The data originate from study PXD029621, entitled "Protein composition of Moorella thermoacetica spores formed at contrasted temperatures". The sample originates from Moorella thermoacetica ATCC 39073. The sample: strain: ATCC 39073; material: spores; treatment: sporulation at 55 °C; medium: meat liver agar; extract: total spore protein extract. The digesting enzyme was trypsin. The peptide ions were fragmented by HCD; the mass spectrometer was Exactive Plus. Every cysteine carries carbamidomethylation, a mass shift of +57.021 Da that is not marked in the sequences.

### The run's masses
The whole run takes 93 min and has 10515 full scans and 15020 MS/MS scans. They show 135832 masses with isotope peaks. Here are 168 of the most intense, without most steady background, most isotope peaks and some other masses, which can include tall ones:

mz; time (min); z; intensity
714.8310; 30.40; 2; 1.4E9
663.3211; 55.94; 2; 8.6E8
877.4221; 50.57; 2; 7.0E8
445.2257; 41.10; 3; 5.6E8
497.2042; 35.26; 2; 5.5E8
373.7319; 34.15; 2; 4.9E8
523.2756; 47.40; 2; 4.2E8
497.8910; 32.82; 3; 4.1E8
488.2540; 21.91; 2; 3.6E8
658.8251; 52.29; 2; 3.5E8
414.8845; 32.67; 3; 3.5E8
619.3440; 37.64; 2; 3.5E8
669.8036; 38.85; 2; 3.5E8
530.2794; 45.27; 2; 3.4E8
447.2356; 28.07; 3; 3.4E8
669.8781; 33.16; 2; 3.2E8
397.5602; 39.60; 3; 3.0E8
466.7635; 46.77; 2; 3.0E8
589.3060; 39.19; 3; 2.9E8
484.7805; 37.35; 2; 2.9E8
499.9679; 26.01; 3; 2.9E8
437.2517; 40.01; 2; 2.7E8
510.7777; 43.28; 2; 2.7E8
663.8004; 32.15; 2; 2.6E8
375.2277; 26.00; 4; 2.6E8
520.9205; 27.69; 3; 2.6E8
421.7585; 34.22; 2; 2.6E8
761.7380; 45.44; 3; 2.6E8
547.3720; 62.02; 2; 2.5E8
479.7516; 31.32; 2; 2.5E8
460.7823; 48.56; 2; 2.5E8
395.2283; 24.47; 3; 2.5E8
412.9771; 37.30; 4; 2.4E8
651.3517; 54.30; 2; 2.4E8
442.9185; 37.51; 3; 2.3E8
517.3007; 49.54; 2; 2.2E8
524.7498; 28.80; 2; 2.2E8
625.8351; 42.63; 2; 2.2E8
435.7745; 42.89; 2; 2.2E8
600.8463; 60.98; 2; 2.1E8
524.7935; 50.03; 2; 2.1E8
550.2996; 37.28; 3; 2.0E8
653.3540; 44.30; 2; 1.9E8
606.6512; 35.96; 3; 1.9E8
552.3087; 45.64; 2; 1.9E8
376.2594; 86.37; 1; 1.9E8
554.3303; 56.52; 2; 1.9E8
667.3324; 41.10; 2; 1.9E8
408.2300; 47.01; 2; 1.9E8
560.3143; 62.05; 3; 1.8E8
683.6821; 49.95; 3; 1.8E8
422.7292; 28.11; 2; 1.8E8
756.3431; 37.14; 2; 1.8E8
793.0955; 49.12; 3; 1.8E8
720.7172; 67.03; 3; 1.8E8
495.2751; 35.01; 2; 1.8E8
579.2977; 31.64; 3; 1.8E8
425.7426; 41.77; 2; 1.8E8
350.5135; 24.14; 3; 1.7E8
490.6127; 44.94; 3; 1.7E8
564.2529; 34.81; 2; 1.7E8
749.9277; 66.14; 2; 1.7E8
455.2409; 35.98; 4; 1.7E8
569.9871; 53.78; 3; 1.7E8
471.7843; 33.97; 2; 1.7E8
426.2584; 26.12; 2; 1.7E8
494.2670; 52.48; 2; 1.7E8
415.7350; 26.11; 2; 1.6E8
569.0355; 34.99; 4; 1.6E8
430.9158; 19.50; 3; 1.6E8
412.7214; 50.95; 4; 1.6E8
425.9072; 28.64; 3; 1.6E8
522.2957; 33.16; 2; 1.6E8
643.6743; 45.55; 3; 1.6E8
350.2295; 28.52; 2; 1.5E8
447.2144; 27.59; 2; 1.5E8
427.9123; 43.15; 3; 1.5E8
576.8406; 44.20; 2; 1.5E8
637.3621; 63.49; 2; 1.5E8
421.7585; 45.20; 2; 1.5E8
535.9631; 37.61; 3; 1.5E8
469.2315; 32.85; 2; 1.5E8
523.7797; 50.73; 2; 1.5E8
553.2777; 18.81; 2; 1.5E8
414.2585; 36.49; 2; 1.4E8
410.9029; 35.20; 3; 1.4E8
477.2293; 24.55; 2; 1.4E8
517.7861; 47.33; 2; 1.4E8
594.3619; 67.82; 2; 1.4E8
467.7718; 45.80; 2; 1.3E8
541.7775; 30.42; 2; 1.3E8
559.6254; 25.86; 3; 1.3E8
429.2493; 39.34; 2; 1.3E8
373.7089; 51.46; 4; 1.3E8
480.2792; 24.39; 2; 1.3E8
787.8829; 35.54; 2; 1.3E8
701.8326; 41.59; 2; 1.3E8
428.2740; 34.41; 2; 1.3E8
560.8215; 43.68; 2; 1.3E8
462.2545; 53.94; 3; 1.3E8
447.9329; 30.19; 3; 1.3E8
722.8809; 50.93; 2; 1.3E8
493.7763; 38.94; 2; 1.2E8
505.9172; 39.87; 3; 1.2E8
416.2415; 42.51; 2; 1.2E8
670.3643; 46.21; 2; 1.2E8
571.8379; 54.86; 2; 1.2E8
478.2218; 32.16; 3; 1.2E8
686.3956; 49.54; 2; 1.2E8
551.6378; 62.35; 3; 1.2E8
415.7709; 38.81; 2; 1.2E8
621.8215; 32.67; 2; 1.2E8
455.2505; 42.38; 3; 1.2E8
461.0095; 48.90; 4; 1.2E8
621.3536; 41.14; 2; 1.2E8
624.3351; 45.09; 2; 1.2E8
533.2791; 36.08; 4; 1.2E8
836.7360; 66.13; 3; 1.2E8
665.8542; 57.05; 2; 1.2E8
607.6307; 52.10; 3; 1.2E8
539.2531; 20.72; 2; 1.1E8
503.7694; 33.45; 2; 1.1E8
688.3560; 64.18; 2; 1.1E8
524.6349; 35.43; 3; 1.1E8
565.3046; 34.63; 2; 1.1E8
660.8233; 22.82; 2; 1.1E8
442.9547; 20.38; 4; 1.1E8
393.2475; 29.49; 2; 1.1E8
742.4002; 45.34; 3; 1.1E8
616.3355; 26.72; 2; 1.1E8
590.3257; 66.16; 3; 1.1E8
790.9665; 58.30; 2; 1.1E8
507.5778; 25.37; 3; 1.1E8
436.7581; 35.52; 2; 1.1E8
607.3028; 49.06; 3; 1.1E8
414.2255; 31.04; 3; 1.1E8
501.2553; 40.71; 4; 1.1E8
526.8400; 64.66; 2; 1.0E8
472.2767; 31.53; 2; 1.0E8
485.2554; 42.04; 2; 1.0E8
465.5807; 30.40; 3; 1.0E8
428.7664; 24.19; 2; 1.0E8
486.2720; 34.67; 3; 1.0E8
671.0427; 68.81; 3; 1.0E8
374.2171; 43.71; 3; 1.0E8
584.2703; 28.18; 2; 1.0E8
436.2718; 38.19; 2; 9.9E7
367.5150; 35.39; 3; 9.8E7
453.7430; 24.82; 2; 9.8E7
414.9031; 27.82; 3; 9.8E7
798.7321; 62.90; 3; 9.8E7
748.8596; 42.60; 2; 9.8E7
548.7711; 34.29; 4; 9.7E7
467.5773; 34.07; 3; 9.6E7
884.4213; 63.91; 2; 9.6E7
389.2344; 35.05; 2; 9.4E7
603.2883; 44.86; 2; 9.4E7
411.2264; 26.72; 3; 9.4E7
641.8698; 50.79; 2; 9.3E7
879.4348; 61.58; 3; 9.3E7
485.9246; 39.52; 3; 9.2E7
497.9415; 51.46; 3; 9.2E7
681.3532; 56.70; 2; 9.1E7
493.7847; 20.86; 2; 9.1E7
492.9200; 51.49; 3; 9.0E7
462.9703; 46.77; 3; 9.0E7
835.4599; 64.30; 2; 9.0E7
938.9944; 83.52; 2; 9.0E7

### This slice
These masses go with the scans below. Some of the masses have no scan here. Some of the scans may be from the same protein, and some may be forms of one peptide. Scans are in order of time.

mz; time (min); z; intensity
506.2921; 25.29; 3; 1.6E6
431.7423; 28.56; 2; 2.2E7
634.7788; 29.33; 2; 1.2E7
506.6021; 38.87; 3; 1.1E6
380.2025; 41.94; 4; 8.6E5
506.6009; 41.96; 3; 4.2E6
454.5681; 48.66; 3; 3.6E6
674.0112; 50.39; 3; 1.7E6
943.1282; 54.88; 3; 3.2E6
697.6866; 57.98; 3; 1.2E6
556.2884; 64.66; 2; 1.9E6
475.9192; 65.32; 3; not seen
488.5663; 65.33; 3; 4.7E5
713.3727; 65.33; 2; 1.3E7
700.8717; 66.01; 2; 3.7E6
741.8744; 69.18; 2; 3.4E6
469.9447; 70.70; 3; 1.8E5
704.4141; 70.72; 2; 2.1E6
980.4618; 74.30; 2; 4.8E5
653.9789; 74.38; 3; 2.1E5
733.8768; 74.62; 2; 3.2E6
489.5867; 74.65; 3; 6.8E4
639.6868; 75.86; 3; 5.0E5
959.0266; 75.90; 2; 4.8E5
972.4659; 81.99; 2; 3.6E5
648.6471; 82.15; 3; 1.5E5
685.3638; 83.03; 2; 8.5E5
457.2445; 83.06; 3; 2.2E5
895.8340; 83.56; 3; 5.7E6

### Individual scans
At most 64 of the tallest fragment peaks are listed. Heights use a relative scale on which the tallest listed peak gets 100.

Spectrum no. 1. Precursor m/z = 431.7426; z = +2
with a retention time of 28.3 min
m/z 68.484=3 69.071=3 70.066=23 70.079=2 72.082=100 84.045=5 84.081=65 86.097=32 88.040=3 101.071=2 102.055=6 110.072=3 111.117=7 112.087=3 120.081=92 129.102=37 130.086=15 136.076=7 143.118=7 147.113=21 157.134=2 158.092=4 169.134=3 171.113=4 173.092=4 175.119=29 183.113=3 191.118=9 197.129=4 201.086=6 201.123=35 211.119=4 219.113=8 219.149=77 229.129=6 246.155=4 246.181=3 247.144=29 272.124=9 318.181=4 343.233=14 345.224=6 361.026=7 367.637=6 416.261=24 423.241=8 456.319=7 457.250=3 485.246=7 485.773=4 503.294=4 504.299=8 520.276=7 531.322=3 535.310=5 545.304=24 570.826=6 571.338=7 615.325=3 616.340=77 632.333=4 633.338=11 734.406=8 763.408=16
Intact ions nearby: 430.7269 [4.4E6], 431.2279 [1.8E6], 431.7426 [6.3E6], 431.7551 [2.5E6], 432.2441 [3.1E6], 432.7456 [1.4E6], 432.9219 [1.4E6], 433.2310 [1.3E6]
Fragment matches: y1 at 175.119, y2 at 246.155, y3 at 345.224, y4 at 416.261, y5 at 545.304, y6 at 616.340, y7 at 763.408, b2 at 247.144, b3 at 318.181, y1-NH3 at 158.092, y2-NH3 at 229.129, a2 at 219.149, AV-CO internal at 143.118, AV internal at 171.113, AE-CO internal at 173.092, FA-CO internal at 191.118, AE internal at 201.086, FA internal at 219.113, AEA internal at 272.124, imm(V) at 72.082, imm(E-H2O) at 84.045, imm(E) at 102.055, imm(R-NH3) at 112.087, imm(F) at 120.081
Plausible peptides:
1) VFAEAVAR, probability 99%
Probable co-eluting peptide: KYDLPVK/2 at m/z 431.76, with y1 at 147.113, y2 at 246.181, y3 at 343.233, y4 at 456.319, b4 at 520.276, y6 at 734.406

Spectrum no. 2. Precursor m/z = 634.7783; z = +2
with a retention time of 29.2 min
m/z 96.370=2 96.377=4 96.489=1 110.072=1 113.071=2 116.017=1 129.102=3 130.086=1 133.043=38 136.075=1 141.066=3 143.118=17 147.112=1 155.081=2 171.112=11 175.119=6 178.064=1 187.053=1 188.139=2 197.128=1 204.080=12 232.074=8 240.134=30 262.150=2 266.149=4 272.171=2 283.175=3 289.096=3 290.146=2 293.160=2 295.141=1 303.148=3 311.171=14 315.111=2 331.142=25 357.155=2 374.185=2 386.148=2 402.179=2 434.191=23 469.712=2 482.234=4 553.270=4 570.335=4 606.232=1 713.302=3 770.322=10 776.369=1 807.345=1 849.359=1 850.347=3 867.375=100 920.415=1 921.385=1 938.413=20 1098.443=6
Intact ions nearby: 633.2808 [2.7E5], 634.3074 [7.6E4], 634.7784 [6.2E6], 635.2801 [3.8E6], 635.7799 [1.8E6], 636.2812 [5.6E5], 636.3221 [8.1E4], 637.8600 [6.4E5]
Fragment matches: y1 at 175.119, y2 at 262.150, y4 at 482.234, y5 at 553.270, y6 at 713.302, y6^2 at 357.155, y7 at 770.322, y8 at 867.375, y8^2 at 434.191, y9 at 938.413, y9^2 at 469.712, y10 at 1098.443, b2 at 171.112, b3 at 331.142, b4 at 402.179, y8-H2O at 849.359, y8-NH3 at 850.347, y9-NH3 at 921.385, a2 at 143.118, a3 at 303.148, a4 at 374.185, PG internal at 155.081, CA-CO internal at 204.080, CA internal at 232.074, GCA internal at 289.096, PGC internal at 315.111, CAPG internal at 386.148, PGCAGY internal at 606.232, imm(C(cam)) at 133.043, imm(Y) at 136.075
Plausible peptides:
1) GLCAPGCAGYSR, probability 99%

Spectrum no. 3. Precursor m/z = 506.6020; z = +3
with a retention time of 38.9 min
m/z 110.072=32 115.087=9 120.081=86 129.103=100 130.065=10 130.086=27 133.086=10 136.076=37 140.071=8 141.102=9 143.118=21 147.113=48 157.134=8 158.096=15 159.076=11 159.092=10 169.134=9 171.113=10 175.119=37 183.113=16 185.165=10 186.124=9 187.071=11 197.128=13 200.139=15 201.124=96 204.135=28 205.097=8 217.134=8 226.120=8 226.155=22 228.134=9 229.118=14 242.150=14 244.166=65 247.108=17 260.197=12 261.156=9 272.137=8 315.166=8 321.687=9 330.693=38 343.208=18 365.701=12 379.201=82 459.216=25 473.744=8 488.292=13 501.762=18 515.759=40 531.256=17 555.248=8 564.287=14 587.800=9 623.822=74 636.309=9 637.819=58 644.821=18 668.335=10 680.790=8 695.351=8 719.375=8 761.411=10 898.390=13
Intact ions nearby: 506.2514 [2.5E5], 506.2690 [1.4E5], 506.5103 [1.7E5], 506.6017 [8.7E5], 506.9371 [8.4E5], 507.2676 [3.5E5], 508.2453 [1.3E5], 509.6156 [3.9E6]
Fragment matches: y1 at 147.113, y2 at 244.166, y4 at 488.292, b2 at 272.137, b5^2 at 321.687, b6^2 at 379.201, b7^2 at 459.216, b8^2 at 515.759, b9^2 at 564.287, b10^2 at 637.819, y1-H2O at 129.103, y1-NH3 at 130.086, y2-H2O at 226.155, imm(F) at 120.081
Plausible peptides:
1) RDTIRDCIPFPK, probability 99%

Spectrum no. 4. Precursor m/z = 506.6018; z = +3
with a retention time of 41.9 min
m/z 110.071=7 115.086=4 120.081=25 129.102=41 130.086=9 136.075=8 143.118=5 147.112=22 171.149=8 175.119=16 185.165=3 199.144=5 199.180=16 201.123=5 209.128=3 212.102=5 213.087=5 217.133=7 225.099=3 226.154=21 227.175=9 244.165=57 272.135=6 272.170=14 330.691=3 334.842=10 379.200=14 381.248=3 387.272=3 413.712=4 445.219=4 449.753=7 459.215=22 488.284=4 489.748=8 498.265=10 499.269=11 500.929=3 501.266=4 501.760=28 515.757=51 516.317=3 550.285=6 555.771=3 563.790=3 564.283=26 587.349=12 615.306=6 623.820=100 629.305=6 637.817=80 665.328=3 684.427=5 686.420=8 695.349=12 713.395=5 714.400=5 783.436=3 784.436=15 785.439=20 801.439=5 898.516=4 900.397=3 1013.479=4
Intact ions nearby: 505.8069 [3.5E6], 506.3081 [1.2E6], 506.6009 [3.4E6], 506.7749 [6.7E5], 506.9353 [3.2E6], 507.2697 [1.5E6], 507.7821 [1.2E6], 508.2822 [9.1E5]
Same precursor as scan 3, but 3 min later. Shared peaks include that scan's b6^2, b7^2, b8^2, b9^2, b10^2, y1, y2 and y4.
Fragment matches: y1 at 147.112, y2 at 244.165, y4 at 488.284, b2 at 272.135, b6^2 at 379.200, b7^2 at 459.215, b8^2 at 515.757, b9^2 at 564.283, b10^2 at 637.817, y1-H2O at 129.102, y1-NH3 at 130.086, y2-H2O at 226.154, b7-NH3 at 900.397, b8-NH3 at 1013.479, b9-NH3^2 at 555.771, b10-NH3^2 at 629.305, precursor-NH3^3 at 500.929, imm(F) at 120.081, precursor-NH3^3 iso1 at 501.266
Plausible peptides:
1) RDTIRDCIPFPK, probability 99%

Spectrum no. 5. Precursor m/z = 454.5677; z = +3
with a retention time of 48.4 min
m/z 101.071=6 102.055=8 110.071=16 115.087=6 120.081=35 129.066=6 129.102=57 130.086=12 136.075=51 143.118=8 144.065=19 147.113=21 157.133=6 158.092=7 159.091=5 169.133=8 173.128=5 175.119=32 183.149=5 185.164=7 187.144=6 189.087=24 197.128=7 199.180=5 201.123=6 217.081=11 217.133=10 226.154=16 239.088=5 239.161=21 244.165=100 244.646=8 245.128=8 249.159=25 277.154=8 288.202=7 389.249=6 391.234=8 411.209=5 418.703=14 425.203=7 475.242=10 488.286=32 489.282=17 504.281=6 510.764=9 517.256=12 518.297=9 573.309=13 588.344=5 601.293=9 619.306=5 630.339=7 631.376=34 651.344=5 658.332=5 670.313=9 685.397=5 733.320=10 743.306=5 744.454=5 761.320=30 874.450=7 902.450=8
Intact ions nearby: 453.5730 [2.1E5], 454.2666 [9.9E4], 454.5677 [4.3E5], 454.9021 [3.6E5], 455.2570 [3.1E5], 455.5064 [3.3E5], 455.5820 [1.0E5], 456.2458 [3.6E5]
Relative to scan 4, the neutral mass is about 156.10 Da lighter. The peaks in common include that scan's y1, y2 and y4.
Fragment matches: y1 at 147.113, y2 at 244.165, y3 at 391.234, y4 at 488.286, y4^2 at 244.646, y9^2 at 573.309, b2 at 217.081, b5 at 601.293, b6 at 761.320, y1-H2O at 129.102, y1-NH3 at 130.086, y2-H2O at 226.154, b6-H2O at 743.306, a2 at 189.087, imm(F) at 120.081
Plausible peptides:
1) DTIRDCIPFPK, probability 99%

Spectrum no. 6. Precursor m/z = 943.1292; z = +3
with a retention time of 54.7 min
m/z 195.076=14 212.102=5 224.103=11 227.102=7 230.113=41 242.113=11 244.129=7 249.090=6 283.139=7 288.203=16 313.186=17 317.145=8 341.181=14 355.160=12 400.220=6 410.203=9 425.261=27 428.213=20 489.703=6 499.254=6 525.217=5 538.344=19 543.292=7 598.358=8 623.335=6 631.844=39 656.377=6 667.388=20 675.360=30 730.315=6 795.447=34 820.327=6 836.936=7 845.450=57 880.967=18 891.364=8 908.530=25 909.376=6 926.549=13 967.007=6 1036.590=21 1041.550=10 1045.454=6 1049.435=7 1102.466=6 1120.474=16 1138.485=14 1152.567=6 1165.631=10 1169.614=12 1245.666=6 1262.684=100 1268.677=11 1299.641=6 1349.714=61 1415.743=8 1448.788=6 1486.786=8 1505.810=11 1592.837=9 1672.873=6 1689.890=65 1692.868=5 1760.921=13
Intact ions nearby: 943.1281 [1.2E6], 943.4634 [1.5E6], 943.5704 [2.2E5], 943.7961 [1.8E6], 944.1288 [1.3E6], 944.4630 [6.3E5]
Fragment matches: y2 at 288.203, y3 at 425.261, y4 at 538.344, y5 at 667.388, y6 at 795.447, y7 at 908.530, y8 at 1036.590, y9 at 1165.631, y10 at 1262.684, y10^2 at 631.844, y11 at 1349.714, y11^2 at 675.360, y12 at 1448.788, y13 at 1505.810, y14 at 1592.837, y15 at 1689.890, y15^2 at 845.450, y16 at 1760.921, y16^2 at 880.967, y18^2 at 967.007, y24^2 at 1299.641, b2 at 230.113, b3 at 317.145, b11 at 1138.485, y10-NH3 at 1245.666, y10-NH3^2 at 623.335, y15-NH3 at 1672.873, y15-NH3^2 at 836.936, b2-H2O at 212.102, b7-H2O at 730.315, b10-H2O at 1049.435, b11-H2O at 1120.474, PSG-H2O internal at 224.103, PE internal at 227.102, PSG internal at 242.113, TAA internal at 244.129, M(ox)T internal at 249.090, TAAP internal at 341.181, PEQ internal at 355.160, PSGVS internal at 428.213, EQLQ internal at 499.254
Plausible peptides:
1) TQSGTCLM(ox)TAAPSGVSPEQLQELHLR, probability 99%

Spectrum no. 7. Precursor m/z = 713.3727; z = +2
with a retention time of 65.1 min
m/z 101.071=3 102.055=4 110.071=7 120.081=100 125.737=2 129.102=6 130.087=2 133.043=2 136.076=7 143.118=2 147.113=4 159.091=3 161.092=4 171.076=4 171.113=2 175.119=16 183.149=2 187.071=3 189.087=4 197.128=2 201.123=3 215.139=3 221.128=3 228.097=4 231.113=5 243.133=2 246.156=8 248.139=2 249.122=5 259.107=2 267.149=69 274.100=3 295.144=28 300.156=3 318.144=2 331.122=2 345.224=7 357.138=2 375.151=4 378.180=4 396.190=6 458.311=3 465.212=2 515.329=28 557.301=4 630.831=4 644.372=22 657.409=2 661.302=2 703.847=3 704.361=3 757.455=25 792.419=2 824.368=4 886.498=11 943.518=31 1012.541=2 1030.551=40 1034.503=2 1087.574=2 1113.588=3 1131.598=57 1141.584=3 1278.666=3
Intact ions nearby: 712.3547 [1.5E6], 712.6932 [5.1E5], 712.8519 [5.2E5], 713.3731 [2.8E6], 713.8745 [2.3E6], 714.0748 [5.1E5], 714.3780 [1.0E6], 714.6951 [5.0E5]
Fragment matches: y1 at 175.119, y2 at 246.156, y3 at 345.224, y4 at 458.311, y5 at 515.329, y6 at 644.372, y7 at 757.455, y8 at 886.498, y9 at 943.518, y10 at 1030.551, y11 at 1131.598, y12 at 1278.666, b2 at 295.144, b3 at 396.190, y10-H2O at 1012.541, y11-H2O at 1113.588, y11-H2O^2 at 557.301, y12-H2O^2 at 630.831, b3-H2O at 378.180, b4-H2O at 465.212, a2 at 267.149, precursor-H2O^2 at 704.361, GL-CO internal at 143.118, TS-CO internal at 161.092, TS-H2O internal at 171.076, GL internal at 171.113, GE internal at 187.071, TS internal at 189.087, EL-CO internal at 215.139, FT-CO internal at 221.128, FT-H2O internal at 231.113, EL internal at 243.133, FT internal at 249.122, GEL internal at 300.156, TSGE internal at 375.151, imm(E) at 102.055, imm(F) at 120.081
Plausible peptides:
1) FFTSGELEGLVAR, probability 99%

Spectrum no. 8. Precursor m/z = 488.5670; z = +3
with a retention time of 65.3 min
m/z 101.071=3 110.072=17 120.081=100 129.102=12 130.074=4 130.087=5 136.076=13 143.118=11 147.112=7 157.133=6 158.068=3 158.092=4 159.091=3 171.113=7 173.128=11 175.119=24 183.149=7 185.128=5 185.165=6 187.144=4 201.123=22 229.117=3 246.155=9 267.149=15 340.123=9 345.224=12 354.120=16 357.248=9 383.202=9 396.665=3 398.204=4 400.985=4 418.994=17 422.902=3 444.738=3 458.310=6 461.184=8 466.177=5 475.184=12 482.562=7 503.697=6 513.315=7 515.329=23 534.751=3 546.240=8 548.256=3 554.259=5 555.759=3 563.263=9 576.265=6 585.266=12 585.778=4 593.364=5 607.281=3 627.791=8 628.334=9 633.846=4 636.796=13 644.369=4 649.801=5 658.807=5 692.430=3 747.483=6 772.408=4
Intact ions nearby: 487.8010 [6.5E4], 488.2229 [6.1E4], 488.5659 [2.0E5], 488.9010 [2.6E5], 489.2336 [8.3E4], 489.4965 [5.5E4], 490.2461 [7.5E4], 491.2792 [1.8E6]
Compared with scan 7, this peptide measures about 37.95 Da heavier. The peaks in common include that scan's y1, y2, y3, y4, y5 and y6.
Fragment matches: y1 at 175.119, y2 at 246.155, y3 at 345.224, y4 at 458.310, y5 at 515.329, y6 at 644.369, y10^2 at 534.751, y11^2 at 585.266, y12^2 at 658.807, y1-NH3 at 158.092, y11-H2O^2 at 576.265, y12-H2O^2 at 649.801, a2 at 267.149, precursor-H2O^3 at 482.562, imm(F) at 120.081
Plausible peptides:
1) FFTSGELEGLVAR with a calcium ion in place of two protons (+37.947 Da) (unlocalised), probability 90%

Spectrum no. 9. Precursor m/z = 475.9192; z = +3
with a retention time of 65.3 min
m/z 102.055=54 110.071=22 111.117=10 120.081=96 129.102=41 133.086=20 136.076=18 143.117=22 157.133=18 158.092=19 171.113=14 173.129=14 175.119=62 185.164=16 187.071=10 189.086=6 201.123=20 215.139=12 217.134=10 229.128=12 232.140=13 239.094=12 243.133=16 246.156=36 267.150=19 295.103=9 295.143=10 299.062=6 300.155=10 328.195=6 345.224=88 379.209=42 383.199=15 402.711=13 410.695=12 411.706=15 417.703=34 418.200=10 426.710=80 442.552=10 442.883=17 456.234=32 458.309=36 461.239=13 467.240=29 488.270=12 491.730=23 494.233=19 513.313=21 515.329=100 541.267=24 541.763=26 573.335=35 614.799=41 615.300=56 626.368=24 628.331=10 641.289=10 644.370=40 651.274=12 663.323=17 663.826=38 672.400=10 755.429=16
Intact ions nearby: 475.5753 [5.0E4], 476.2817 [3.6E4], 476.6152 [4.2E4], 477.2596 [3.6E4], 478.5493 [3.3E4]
Same neutral mass as scan 7, at another charge and at about the same time. Recurring here: scan 7's b2, y1, y2, y3, y4, y5 and y6.
Fragment matches: y1 at 175.119, y2 at 246.156, y3 at 345.224, y4 at 458.309, y5 at 515.329, y6 at 644.370, b2 at 295.143, y1-NH3 at 158.092, y2-NH3 at 229.128, y3-NH3 at 328.195, b6-H2O at 651.274, a2 at 267.150, GEL internal at 300.155, imm(E) at 102.055, imm(F) at 120.081
Plausible peptides:
1) FFTSGELEGLVAR, probability 99%

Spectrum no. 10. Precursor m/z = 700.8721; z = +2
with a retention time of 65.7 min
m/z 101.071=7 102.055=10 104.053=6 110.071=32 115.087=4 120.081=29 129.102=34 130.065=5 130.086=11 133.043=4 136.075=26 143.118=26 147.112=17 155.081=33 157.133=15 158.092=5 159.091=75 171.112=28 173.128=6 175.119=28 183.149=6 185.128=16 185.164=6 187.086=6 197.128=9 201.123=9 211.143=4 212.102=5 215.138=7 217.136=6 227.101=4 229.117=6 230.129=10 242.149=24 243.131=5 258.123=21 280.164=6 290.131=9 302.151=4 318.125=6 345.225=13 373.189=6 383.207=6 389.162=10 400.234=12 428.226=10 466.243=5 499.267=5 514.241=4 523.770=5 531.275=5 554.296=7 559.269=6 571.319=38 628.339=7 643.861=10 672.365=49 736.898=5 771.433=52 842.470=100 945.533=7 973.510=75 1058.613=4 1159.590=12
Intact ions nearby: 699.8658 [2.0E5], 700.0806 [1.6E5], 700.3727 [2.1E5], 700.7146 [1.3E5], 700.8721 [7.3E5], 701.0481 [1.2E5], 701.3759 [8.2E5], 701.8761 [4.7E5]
Fragment matches: y1 at 175.119, y3 at 345.225, y5 at 571.319, y6 at 672.365, y7 at 771.433, y8 at 842.470, y9 at 973.510, y10 at 1159.590, b2 at 171.112, b3 at 242.149, b4 at 428.226, b5 at 559.269, y1-NH3 at 158.092, y5-NH3 at 554.296, a2 at 143.118, a4 at 400.234, a5 at 531.275, LA-CO internal at 157.133, VT-CO internal at 173.128, LA internal at 185.128, VT internal at 201.123, PE internal at 227.101, AW-CO internal at 230.129, AW internal at 258.123, WM-CO internal at 290.131, MAV internal at 302.151, WM internal at 318.125, AWM internal at 389.162, imm(E) at 102.055, imm(M) at 104.053, imm(W) at 159.091
Plausible peptides:
1) GLAWMAVTPEGIR, probability 99%

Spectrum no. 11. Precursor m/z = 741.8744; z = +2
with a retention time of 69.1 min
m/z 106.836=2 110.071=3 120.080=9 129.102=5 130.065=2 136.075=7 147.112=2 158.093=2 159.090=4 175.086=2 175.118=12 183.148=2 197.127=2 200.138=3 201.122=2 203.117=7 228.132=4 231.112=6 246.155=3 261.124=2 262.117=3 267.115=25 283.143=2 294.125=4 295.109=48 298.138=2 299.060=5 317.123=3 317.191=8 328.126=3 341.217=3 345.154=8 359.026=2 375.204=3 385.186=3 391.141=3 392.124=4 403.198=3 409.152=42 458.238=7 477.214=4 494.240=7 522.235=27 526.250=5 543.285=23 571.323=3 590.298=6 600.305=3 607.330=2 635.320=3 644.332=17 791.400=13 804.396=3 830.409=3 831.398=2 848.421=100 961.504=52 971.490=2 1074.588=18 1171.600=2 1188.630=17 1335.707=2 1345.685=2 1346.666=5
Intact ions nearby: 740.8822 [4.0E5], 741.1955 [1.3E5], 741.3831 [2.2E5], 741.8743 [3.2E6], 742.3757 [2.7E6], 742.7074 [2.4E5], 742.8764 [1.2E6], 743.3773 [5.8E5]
Fragment matches: y1 at 175.118, y2 at 246.155, y3 at 317.191, y5 at 543.285, y6 at 644.332, y7 at 791.400, y8 at 848.421, y9 at 961.504, y10 at 1074.588, y11 at 1188.630, y12 at 1335.707, b2 at 295.109, b3 at 409.152, b4 at 522.235, b5 at 635.320, y1-NH3 at 158.093, y8-H2O at 830.409, y8-NH3 at 831.398, y11-NH3 at 1171.600, b2-CH4SO at 231.112, b3-CH4SO at 345.154, b3-H2O at 391.141, b3-NH3 at 392.124, b4-CH4SO at 458.238, b5-CH4SO at 571.323, a2 at 267.115, a4 at 494.240, NL-CO internal at 200.138, NL internal at 228.132, FN internal at 262.117, PEA internal at 298.138, NLL internal at 341.217, GFTP internal at 403.198, imm(F) at 120.080
Plausible peptides:
1) M(ox)FNLLGFTPEAAR, probability 99%

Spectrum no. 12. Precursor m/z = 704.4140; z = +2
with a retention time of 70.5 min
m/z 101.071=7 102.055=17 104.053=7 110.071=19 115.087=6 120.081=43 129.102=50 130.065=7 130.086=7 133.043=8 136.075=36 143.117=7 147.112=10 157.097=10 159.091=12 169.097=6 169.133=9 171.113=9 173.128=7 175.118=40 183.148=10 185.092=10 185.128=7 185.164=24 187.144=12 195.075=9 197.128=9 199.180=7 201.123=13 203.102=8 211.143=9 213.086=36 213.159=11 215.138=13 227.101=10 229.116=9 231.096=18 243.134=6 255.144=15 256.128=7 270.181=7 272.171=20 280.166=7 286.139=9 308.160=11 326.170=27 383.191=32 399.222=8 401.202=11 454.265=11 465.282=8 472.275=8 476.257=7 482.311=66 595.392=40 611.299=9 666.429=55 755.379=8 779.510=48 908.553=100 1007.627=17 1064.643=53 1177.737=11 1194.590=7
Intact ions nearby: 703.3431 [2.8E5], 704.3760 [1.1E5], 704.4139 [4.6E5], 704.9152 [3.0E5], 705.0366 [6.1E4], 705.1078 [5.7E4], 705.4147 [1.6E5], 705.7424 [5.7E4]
Fragment matches: y1 at 175.118, y2 at 272.171, y4 at 482.311, y5 at 595.392, y6 at 666.429, y7 at 779.510, y8 at 908.553, y9 at 1007.627, y10 at 1064.643, y11 at 1177.737, b2 at 231.096, b4 at 401.202, y2-NH3 at 255.144, y4-NH3 at 465.282, b2-H2O at 213.086, b3-H2O at 326.170, b4-H2O at 383.191, b6-H2O at 611.299, a1 at 102.055, a2 at 203.102, GV-CO internal at 129.102, LG-CO internal at 143.117, GV internal at 157.097, LG internal at 171.113, LP-CO internal at 183.148, LA internal at 185.128, TL-CO internal at 187.144, TL-H2O internal at 197.128, VE-CO internal at 201.123, LP internal at 211.143, TL internal at 215.138, VE internal at 229.116, EL internal at 243.134, LGV internal at 270.181, GVE internal at 286.139, LGVE internal at 399.222
Plausible peptides:
1) ETLGVELALPLPR, probability 99%

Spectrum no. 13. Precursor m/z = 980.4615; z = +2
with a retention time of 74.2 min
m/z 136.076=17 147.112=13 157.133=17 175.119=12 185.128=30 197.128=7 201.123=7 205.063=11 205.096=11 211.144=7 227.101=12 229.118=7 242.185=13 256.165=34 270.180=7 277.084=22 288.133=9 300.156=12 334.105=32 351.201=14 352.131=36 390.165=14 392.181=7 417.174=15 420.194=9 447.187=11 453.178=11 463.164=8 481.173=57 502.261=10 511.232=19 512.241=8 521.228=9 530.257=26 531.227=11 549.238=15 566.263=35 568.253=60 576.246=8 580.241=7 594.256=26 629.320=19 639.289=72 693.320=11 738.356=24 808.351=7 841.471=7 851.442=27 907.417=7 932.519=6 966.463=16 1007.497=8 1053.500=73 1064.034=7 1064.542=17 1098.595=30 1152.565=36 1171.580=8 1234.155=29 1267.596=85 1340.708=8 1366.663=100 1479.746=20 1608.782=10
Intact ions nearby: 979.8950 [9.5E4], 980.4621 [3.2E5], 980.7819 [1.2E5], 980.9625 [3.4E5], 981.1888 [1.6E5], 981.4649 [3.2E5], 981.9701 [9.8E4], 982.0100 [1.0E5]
Fragment matches: y1 at 147.112, y3 at 351.201, y4 at 511.232, y5 at 568.253, y6 at 639.289, y7 at 738.356, y8 at 851.442, y9 at 966.463, y10 at 1053.500, y11 at 1152.565, y12 at 1267.596, y13 at 1366.663, y14 at 1479.746, y15 at 1608.782, b2 at 205.096, b3 at 352.131, b4 at 481.173, b5 at 594.256, b6 at 693.320, b7 at 808.351, b8 at 907.417, b3-CH4SO at 288.133, b4-CH4SO at 417.174, b4-H2O at 463.164, b5-CH4SO at 530.257, b5-H2O at 576.246, a4 at 453.178, a5 at 566.263, DL-CO internal at 201.123, GM(ox) internal at 205.063, DL internal at 229.118, M(ox)E internal at 277.084, GM(ox)E internal at 334.105, M(ox)EI internal at 390.165, GM(ox)EI internal at 447.187
Plausible peptides:
1) FGM(ox)EIVDVSDLVAGCGFK, probability 99%

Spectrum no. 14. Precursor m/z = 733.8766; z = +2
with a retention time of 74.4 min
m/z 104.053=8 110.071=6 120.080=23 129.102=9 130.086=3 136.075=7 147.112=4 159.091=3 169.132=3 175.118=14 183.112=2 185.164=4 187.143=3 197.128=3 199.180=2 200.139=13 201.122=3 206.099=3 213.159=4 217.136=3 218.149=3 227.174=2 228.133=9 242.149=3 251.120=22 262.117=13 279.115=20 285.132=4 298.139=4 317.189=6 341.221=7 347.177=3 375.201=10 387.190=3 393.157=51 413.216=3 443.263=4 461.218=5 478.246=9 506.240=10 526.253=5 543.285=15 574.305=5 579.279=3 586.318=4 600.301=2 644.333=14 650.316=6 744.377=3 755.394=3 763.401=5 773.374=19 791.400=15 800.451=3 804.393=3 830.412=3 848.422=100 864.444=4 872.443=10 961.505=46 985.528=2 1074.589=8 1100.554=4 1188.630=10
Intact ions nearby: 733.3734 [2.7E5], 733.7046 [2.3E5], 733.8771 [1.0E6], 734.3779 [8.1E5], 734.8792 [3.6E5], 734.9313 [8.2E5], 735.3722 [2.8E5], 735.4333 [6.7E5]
Against scan 11, the neutral mass is about 16.00 Da lighter. Shared peaks include that scan's y3, y5, y6, y7, y8, y9, y10 and y11. Shifted by that mass: scan 11's b2 to 279.115, b3 to 393.157, b4 to 506.240.
Fragment matches: y1 at 175.118, y3 at 317.189, y5 at 543.285, y6 at 644.333, y7 at 791.400, y8 at 848.422, y9 at 961.505, y10 at 1074.589, y11 at 1188.630, b2 at 279.115, b3 at 393.157, b4 at 506.240, y8-H2O at 830.412, a2 at 251.120, a4 at 478.246, LL-CO internal at 199.180, NL-CO internal at 200.139, LL internal at 227.174, NL internal at 228.133, FN internal at 262.117, PEA internal at 298.139, FNL internal at 375.201, imm(M) at 104.053, imm(F) at 120.080
Plausible peptides:
1) MFNLLGFTPEAAR, probability 99%

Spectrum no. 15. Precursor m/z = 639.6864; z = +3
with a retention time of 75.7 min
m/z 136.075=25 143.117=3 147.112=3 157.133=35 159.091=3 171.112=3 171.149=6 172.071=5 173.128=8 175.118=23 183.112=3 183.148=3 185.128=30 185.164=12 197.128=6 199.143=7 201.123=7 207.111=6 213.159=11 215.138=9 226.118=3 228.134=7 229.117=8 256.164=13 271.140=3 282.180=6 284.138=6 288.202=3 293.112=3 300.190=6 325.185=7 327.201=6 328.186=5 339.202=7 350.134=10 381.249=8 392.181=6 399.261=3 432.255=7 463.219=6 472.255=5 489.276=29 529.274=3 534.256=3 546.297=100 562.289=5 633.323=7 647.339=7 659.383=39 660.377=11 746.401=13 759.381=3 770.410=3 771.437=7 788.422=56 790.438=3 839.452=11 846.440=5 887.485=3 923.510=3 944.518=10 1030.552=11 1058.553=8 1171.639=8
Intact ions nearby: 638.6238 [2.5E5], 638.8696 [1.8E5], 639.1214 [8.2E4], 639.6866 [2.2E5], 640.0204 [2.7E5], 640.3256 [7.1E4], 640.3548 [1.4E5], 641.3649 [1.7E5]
Fragment matches: y1 at 175.118, y2 at 288.202, y4 at 432.255, y5 at 489.276, y6 at 546.297, y7 at 659.383, y8 at 788.422, y9 at 887.485, y10 at 944.518, y11 at 1058.553, y12 at 1171.639, y18^2 at 923.510, b2 at 185.128, b3 at 256.164, b5 at 534.256, b6 at 647.339, b7 at 746.401, b10 at 1030.552, y6-NH3 at 529.274, y8-H2O at 770.410, a2 at 157.133, LG-CO internal at 143.117, LG internal at 171.112, NG internal at 172.071, SI-CO internal at 173.128, SI-H2O internal at 183.112, LV-CO internal at 185.164, SI internal at 201.123, LV internal at 213.159, LN internal at 228.134, DL internal at 229.117, NGV internal at 271.140, VLN internal at 327.201, DLV internal at 328.186, AYD internal at 350.134, YDL internal at 392.181, LAYD internal at 463.219, imm(Y) at 136.075
Plausible peptides:
1) ALAYDLVLNGVELGGGSIR, probability 99%

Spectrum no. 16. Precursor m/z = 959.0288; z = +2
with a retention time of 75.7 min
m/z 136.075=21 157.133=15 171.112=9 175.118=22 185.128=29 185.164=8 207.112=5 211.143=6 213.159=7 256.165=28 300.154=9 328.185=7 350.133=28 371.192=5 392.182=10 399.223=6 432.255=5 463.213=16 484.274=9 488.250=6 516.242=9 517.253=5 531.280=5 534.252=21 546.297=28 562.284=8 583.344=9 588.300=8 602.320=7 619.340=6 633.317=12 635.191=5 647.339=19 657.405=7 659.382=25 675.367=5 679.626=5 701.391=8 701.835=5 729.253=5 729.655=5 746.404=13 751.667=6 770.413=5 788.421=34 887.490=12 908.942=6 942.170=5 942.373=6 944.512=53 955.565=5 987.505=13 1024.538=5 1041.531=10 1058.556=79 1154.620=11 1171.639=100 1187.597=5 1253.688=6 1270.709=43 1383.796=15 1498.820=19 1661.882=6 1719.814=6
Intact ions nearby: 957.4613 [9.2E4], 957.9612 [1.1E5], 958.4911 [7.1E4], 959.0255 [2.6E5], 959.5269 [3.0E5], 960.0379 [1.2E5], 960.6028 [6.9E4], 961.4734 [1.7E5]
Same neutral mass as scan 15, at another charge and at about the same time. Recurring here: scan 15's y4, y6, y7, y8, y9, y10, y11 and y12.
Fragment matches: y1 at 175.118, y4 at 432.255, y6 at 546.297, y7 at 659.382, y8 at 788.421, y9 at 887.490, y10 at 944.512, y11 at 1058.556, y12 at 1171.639, y13 at 1270.709, y14 at 1383.796, y15 at 1498.820, y16 at 1661.882, b2 at 185.128, b3 at 256.165, b5 at 534.252, b6 at 647.339, b7 at 746.404, y8-H2O at 770.413, y11-NH3 at 1041.531, y12-NH3 at 1154.620, y13-NH3 at 1253.688, b5-H2O at 516.242, a2 at 157.133, a6 at 619.340, LG internal at 171.112, LV-CO internal at 185.164, LV internal at 213.159, ELG internal at 300.154, DLV internal at 328.185, AYD internal at 350.133, YDL internal at 392.182, GVEL internal at 399.223, imm(Y) at 136.075
Plausible peptides:
1) ALAYDLVLNGVELGGGSIR, probability 99%

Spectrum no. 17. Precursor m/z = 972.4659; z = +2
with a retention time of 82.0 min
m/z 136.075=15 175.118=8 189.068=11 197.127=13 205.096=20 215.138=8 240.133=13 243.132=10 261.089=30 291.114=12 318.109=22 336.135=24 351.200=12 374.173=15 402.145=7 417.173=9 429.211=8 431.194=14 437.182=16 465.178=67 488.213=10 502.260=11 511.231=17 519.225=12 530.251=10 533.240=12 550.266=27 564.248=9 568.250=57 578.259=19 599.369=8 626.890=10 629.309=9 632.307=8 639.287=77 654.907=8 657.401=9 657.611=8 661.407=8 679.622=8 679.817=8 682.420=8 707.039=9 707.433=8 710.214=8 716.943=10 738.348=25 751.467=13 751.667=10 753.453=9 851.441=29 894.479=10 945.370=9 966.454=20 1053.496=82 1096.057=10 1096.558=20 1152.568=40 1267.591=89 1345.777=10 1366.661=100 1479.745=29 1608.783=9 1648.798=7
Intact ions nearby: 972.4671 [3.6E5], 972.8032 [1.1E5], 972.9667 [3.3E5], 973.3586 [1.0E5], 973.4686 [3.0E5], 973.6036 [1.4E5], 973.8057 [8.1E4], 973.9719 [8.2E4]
Against scan 13, this peptide measures about 15.99 Da lighter. The peaks in common include scan 13's y6, y8, y10, y11, y12, y13, y14 and y15. Moved by the same mass: scan 13's b3 to 336.135, b4 to 465.178, b5 to 578.259.
Fragment matches: y3 at 351.200, y4 at 511.231, y5 at 568.250, y6 at 639.287, y8 at 851.441, y10 at 1053.496, y11 at 1152.568, y12 at 1267.591, y13 at 1366.661, y14 at 1479.745, y15 at 1608.783, b2 at 205.096, b3 at 336.135, b4 at 465.178, b5 at 578.259, a4 at 437.182, a5 at 550.266, GM internal at 189.068, EI-CO internal at 215.138, EI internal at 243.132, ME internal at 261.089, GME internal at 318.109, MEI internal at 374.173, GMEI internal at 431.194
Plausible peptides:
1) FGMEIVDVSDLVAGCGFK, probability 99%

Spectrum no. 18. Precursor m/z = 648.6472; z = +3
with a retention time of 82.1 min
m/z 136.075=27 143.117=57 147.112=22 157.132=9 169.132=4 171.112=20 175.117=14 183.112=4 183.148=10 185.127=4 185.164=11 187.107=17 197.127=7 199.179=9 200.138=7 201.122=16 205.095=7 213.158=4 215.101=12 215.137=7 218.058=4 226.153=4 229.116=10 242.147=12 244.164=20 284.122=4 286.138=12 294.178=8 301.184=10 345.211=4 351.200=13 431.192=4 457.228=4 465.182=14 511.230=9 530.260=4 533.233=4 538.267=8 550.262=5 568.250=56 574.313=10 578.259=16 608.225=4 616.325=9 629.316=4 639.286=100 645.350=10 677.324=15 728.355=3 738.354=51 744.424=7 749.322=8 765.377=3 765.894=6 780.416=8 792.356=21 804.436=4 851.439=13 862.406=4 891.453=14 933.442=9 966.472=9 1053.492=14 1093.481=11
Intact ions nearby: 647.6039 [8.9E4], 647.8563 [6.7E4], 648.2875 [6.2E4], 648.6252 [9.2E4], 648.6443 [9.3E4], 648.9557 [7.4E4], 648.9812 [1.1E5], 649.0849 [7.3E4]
Same neutral mass as scan 17, at another charge and at about the same time. Shared peaks include scan 17's b2, b5, y3, y4, y5, y6, y8 and y10.
Fragment matches: y1 at 147.112, y2 at 294.178, y3 at 351.200, y4 at 511.230, y5 at 568.250, y6 at 639.286, y7 at 738.354, y8 at 851.439, y9 at 966.472, y10 at 1053.492, b2 at 205.095, b5 at 578.259, b6 at 677.324, b7 at 792.356, b10 at 1093.481, a5 at 550.262, VA-CO internal at 143.117, VA internal at 171.112, IV-CO internal at 185.164, VS internal at 187.107, DL-CO internal at 201.122, IV internal at 213.158, VD internal at 215.101, GC internal at 218.058, DL internal at 229.116, GMEI internal at 431.192, EIVD internal at 457.228
Plausible peptides:
1) FGMEIVDVSDLVAGCGFK, probability 99%

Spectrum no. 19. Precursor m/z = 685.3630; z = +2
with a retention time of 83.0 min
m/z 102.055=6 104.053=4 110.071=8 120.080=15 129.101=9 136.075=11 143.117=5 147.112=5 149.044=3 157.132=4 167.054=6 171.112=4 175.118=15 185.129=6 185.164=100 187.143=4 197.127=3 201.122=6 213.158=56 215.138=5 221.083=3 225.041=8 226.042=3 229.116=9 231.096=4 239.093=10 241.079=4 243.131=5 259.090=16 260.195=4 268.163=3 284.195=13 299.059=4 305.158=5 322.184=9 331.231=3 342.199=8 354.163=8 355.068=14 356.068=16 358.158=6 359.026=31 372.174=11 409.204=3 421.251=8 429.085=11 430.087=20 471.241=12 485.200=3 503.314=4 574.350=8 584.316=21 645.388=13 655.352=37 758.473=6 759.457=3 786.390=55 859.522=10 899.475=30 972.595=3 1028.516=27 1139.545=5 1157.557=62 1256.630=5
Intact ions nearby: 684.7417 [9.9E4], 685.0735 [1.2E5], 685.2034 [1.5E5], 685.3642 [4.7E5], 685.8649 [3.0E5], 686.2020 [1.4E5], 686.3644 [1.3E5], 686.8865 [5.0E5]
Fragment matches: y1 at 175.118, y2 at 322.184, y3 at 421.251, y4 at 584.316, y5 at 655.352, y6 at 786.390, y7 at 899.475, y8 at 1028.516, y9 at 1157.557, y10 at 1256.630, b2 at 213.158, b3 at 342.199, b4 at 471.241, y2-NH3 at 305.158, y9-H2O at 1139.545, a2 at 185.164, VE-CO internal at 201.122, EL-CO internal at 215.138, VE internal at 229.116, EE-CO internal at 231.096, EE-H2O internal at 241.079, EL internal at 243.131, EE internal at 259.090, EEL-H2O internal at 354.163, VEE internal at 358.158, EEL internal at 372.174, imm(E) at 102.055, imm(M) at 104.053, imm(F) at 120.080, imm(Y) at 136.075
Plausible peptides:
1) LVEELMAYVFR, probability 99%

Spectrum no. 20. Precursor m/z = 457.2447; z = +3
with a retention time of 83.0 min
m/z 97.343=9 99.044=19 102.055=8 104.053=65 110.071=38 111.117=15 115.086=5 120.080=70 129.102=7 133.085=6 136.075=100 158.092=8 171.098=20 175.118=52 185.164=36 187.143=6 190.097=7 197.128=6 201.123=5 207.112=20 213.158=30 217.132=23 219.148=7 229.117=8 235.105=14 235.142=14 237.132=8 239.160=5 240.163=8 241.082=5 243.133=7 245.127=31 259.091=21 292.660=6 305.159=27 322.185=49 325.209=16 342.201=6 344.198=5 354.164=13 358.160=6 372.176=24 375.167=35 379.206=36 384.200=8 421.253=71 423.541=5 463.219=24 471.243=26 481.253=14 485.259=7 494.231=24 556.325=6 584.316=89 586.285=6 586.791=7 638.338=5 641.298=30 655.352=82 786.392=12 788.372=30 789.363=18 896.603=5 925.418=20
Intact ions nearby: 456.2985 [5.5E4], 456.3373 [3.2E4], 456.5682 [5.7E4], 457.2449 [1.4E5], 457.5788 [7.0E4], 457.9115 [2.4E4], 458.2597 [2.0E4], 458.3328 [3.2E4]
The same neutral mass as scan 19, at another charge and at about the same time. The peaks in common include scan 19's b2, b3, b4, y1, y2, y3, y4 and y5.
Fragment matches: y1 at 175.118, y2 at 322.185, y3 at 421.253, y4 at 584.316, y4^2 at 292.660, y5 at 655.352, b2 at 213.158, b3 at 342.201, b4 at 471.243, y1-NH3 at 158.092, y2-NH3 at 305.159, a2 at 185.164, VE-CO internal at 201.123, AY-CO internal at 207.112, VE internal at 229.117, AY internal at 235.105, EE-H2O internal at 241.082, EL internal at 243.133, EE internal at 259.091, EEL-H2O internal at 354.164, VEE internal at 358.160, EEL internal at 372.176, imm(E) at 102.055, imm(M) at 104.053, imm(F) at 120.080, imm(Y) at 136.075
Plausible peptides:
1) LVEELMAYVFR, probability 99%

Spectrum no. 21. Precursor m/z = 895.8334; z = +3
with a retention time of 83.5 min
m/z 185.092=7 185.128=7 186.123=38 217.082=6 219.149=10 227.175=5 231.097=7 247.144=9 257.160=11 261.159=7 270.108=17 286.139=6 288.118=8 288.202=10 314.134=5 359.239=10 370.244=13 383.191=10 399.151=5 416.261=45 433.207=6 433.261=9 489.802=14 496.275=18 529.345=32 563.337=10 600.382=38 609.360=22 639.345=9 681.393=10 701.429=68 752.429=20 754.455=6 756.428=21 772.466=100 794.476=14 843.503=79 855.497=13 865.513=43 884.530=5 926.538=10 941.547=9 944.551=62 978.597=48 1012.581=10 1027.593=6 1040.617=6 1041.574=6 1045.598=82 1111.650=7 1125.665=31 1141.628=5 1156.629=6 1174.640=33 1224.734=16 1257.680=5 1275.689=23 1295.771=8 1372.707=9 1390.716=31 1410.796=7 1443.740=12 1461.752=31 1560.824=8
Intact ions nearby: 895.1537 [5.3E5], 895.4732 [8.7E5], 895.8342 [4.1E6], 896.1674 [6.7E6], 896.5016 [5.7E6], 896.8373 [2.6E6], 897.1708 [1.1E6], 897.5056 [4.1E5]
Fragment matches: y2 at 288.202, y3 at 359.239, y4 at 416.261, y5 at 529.345, y6 at 600.382, y7 at 701.429, y8 at 772.466, y9 at 843.503, y10 at 944.551, y11 at 1045.598, y12 at 1174.640, y13 at 1275.689, y14 at 1390.716, y15 at 1461.752, y16 at 1560.824, b2 at 185.128, b4 at 370.244, b7 at 639.345, b8 at 752.429, b9 at 865.513, b9^2 at 433.261, b10 at 978.597, b10^2 at 489.802, b11 at 1125.665, b11^2 at 563.337, b12 at 1224.734, b13 at 1295.771, b14 at 1410.796, b15^2 at 756.428, y8-H2O at 754.455, y10-H2O at 926.538, y11-H2O at 1027.593, y12-H2O at 1156.629, y13-H2O at 1257.680, y14-H2O at 1372.707, y15-H2O at 1443.740, GK internal at 186.123, DT internal at 217.082, FV-CO internal at 219.149, LL internal at 227.175, TE internal at 231.097, FV internal at 247.144, AGK internal at 257.160, LF internal at 261.159, PGD internal at 270.108, GDL internal at 286.139, ADT internal at 288.118, PGDL internal at 383.191, FVAD internal at 433.207, PGDLL internal at 496.275, PGDLLL internal at 609.360
Plausible peptides:
1) LAGKPGDLLLFVADTETTAATALGALR, probability 99%

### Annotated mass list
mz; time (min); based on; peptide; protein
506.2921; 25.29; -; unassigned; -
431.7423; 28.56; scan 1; VFAEAVAR; aspS
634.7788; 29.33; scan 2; GLCAPGCAGYSR; aspS
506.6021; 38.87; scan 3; RDTIRDCIPFPK; aspS
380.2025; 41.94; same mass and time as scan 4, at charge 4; RDTIRDCIPFPK; aspS
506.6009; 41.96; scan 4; RDTIRDCIPFPK; aspS
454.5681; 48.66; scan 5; DTIRDCIPFPK; aspS
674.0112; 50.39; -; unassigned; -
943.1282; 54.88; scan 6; TQSGTCLM(ox)TAAPSGVSPEQLQELHLR; aspS
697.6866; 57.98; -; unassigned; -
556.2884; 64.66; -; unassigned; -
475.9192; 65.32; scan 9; FFTSGELEGLVAR; aspS
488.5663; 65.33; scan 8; FFTSGELEGLVAR with a calcium ion in place of two protons (+37.947 Da) (unlocalised); aspS
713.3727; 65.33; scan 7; FFTSGELEGLVAR; aspS
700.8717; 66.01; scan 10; GLAWMAVTPEGIR; aspS
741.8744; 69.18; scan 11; M(ox)FNLLGFTPEAAR; aspS
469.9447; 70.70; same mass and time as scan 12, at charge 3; ETLGVELALPLPR; aspS
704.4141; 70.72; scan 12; ETLGVELALPLPR; aspS
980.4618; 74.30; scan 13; FGM(ox)EIVDVSDLVAGCGFK; aspS
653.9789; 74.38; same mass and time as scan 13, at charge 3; FGM(ox)EIVDVSDLVAGCGFK; aspS
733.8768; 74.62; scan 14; MFNLLGFTPEAAR; aspS
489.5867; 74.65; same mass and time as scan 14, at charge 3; MFNLLGFTPEAAR; aspS
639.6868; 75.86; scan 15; ALAYDLVLNGVELGGGSIR; aspS
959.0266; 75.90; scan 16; ALAYDLVLNGVELGGGSIR; aspS
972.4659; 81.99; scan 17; FGMEIVDVSDLVAGCGFK; aspS
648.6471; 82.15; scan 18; FGMEIVDVSDLVAGCGFK; aspS
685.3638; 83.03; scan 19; LVEELMAYVFR; aspS
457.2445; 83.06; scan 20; LVEELMAYVFR; aspS
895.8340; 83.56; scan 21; LAGKPGDLLLFVADTETTAATALGALR; aspS

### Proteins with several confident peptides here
- Scans 1, 2, 3, 4, 5, 6, 7, 8, 9, 10, 11, 12, 13, 14, 15, 16, 17, 18, 19, 20 and 21: 13 peptides of Aspartate--tRNA(Asp/Asn) ligase (aspS, Q2RHW1). These scans cover residues 259-282, 301-326, 332-343, 360-372, 378-417, 479-497, 507-519 and 553-590 of its 600 residues.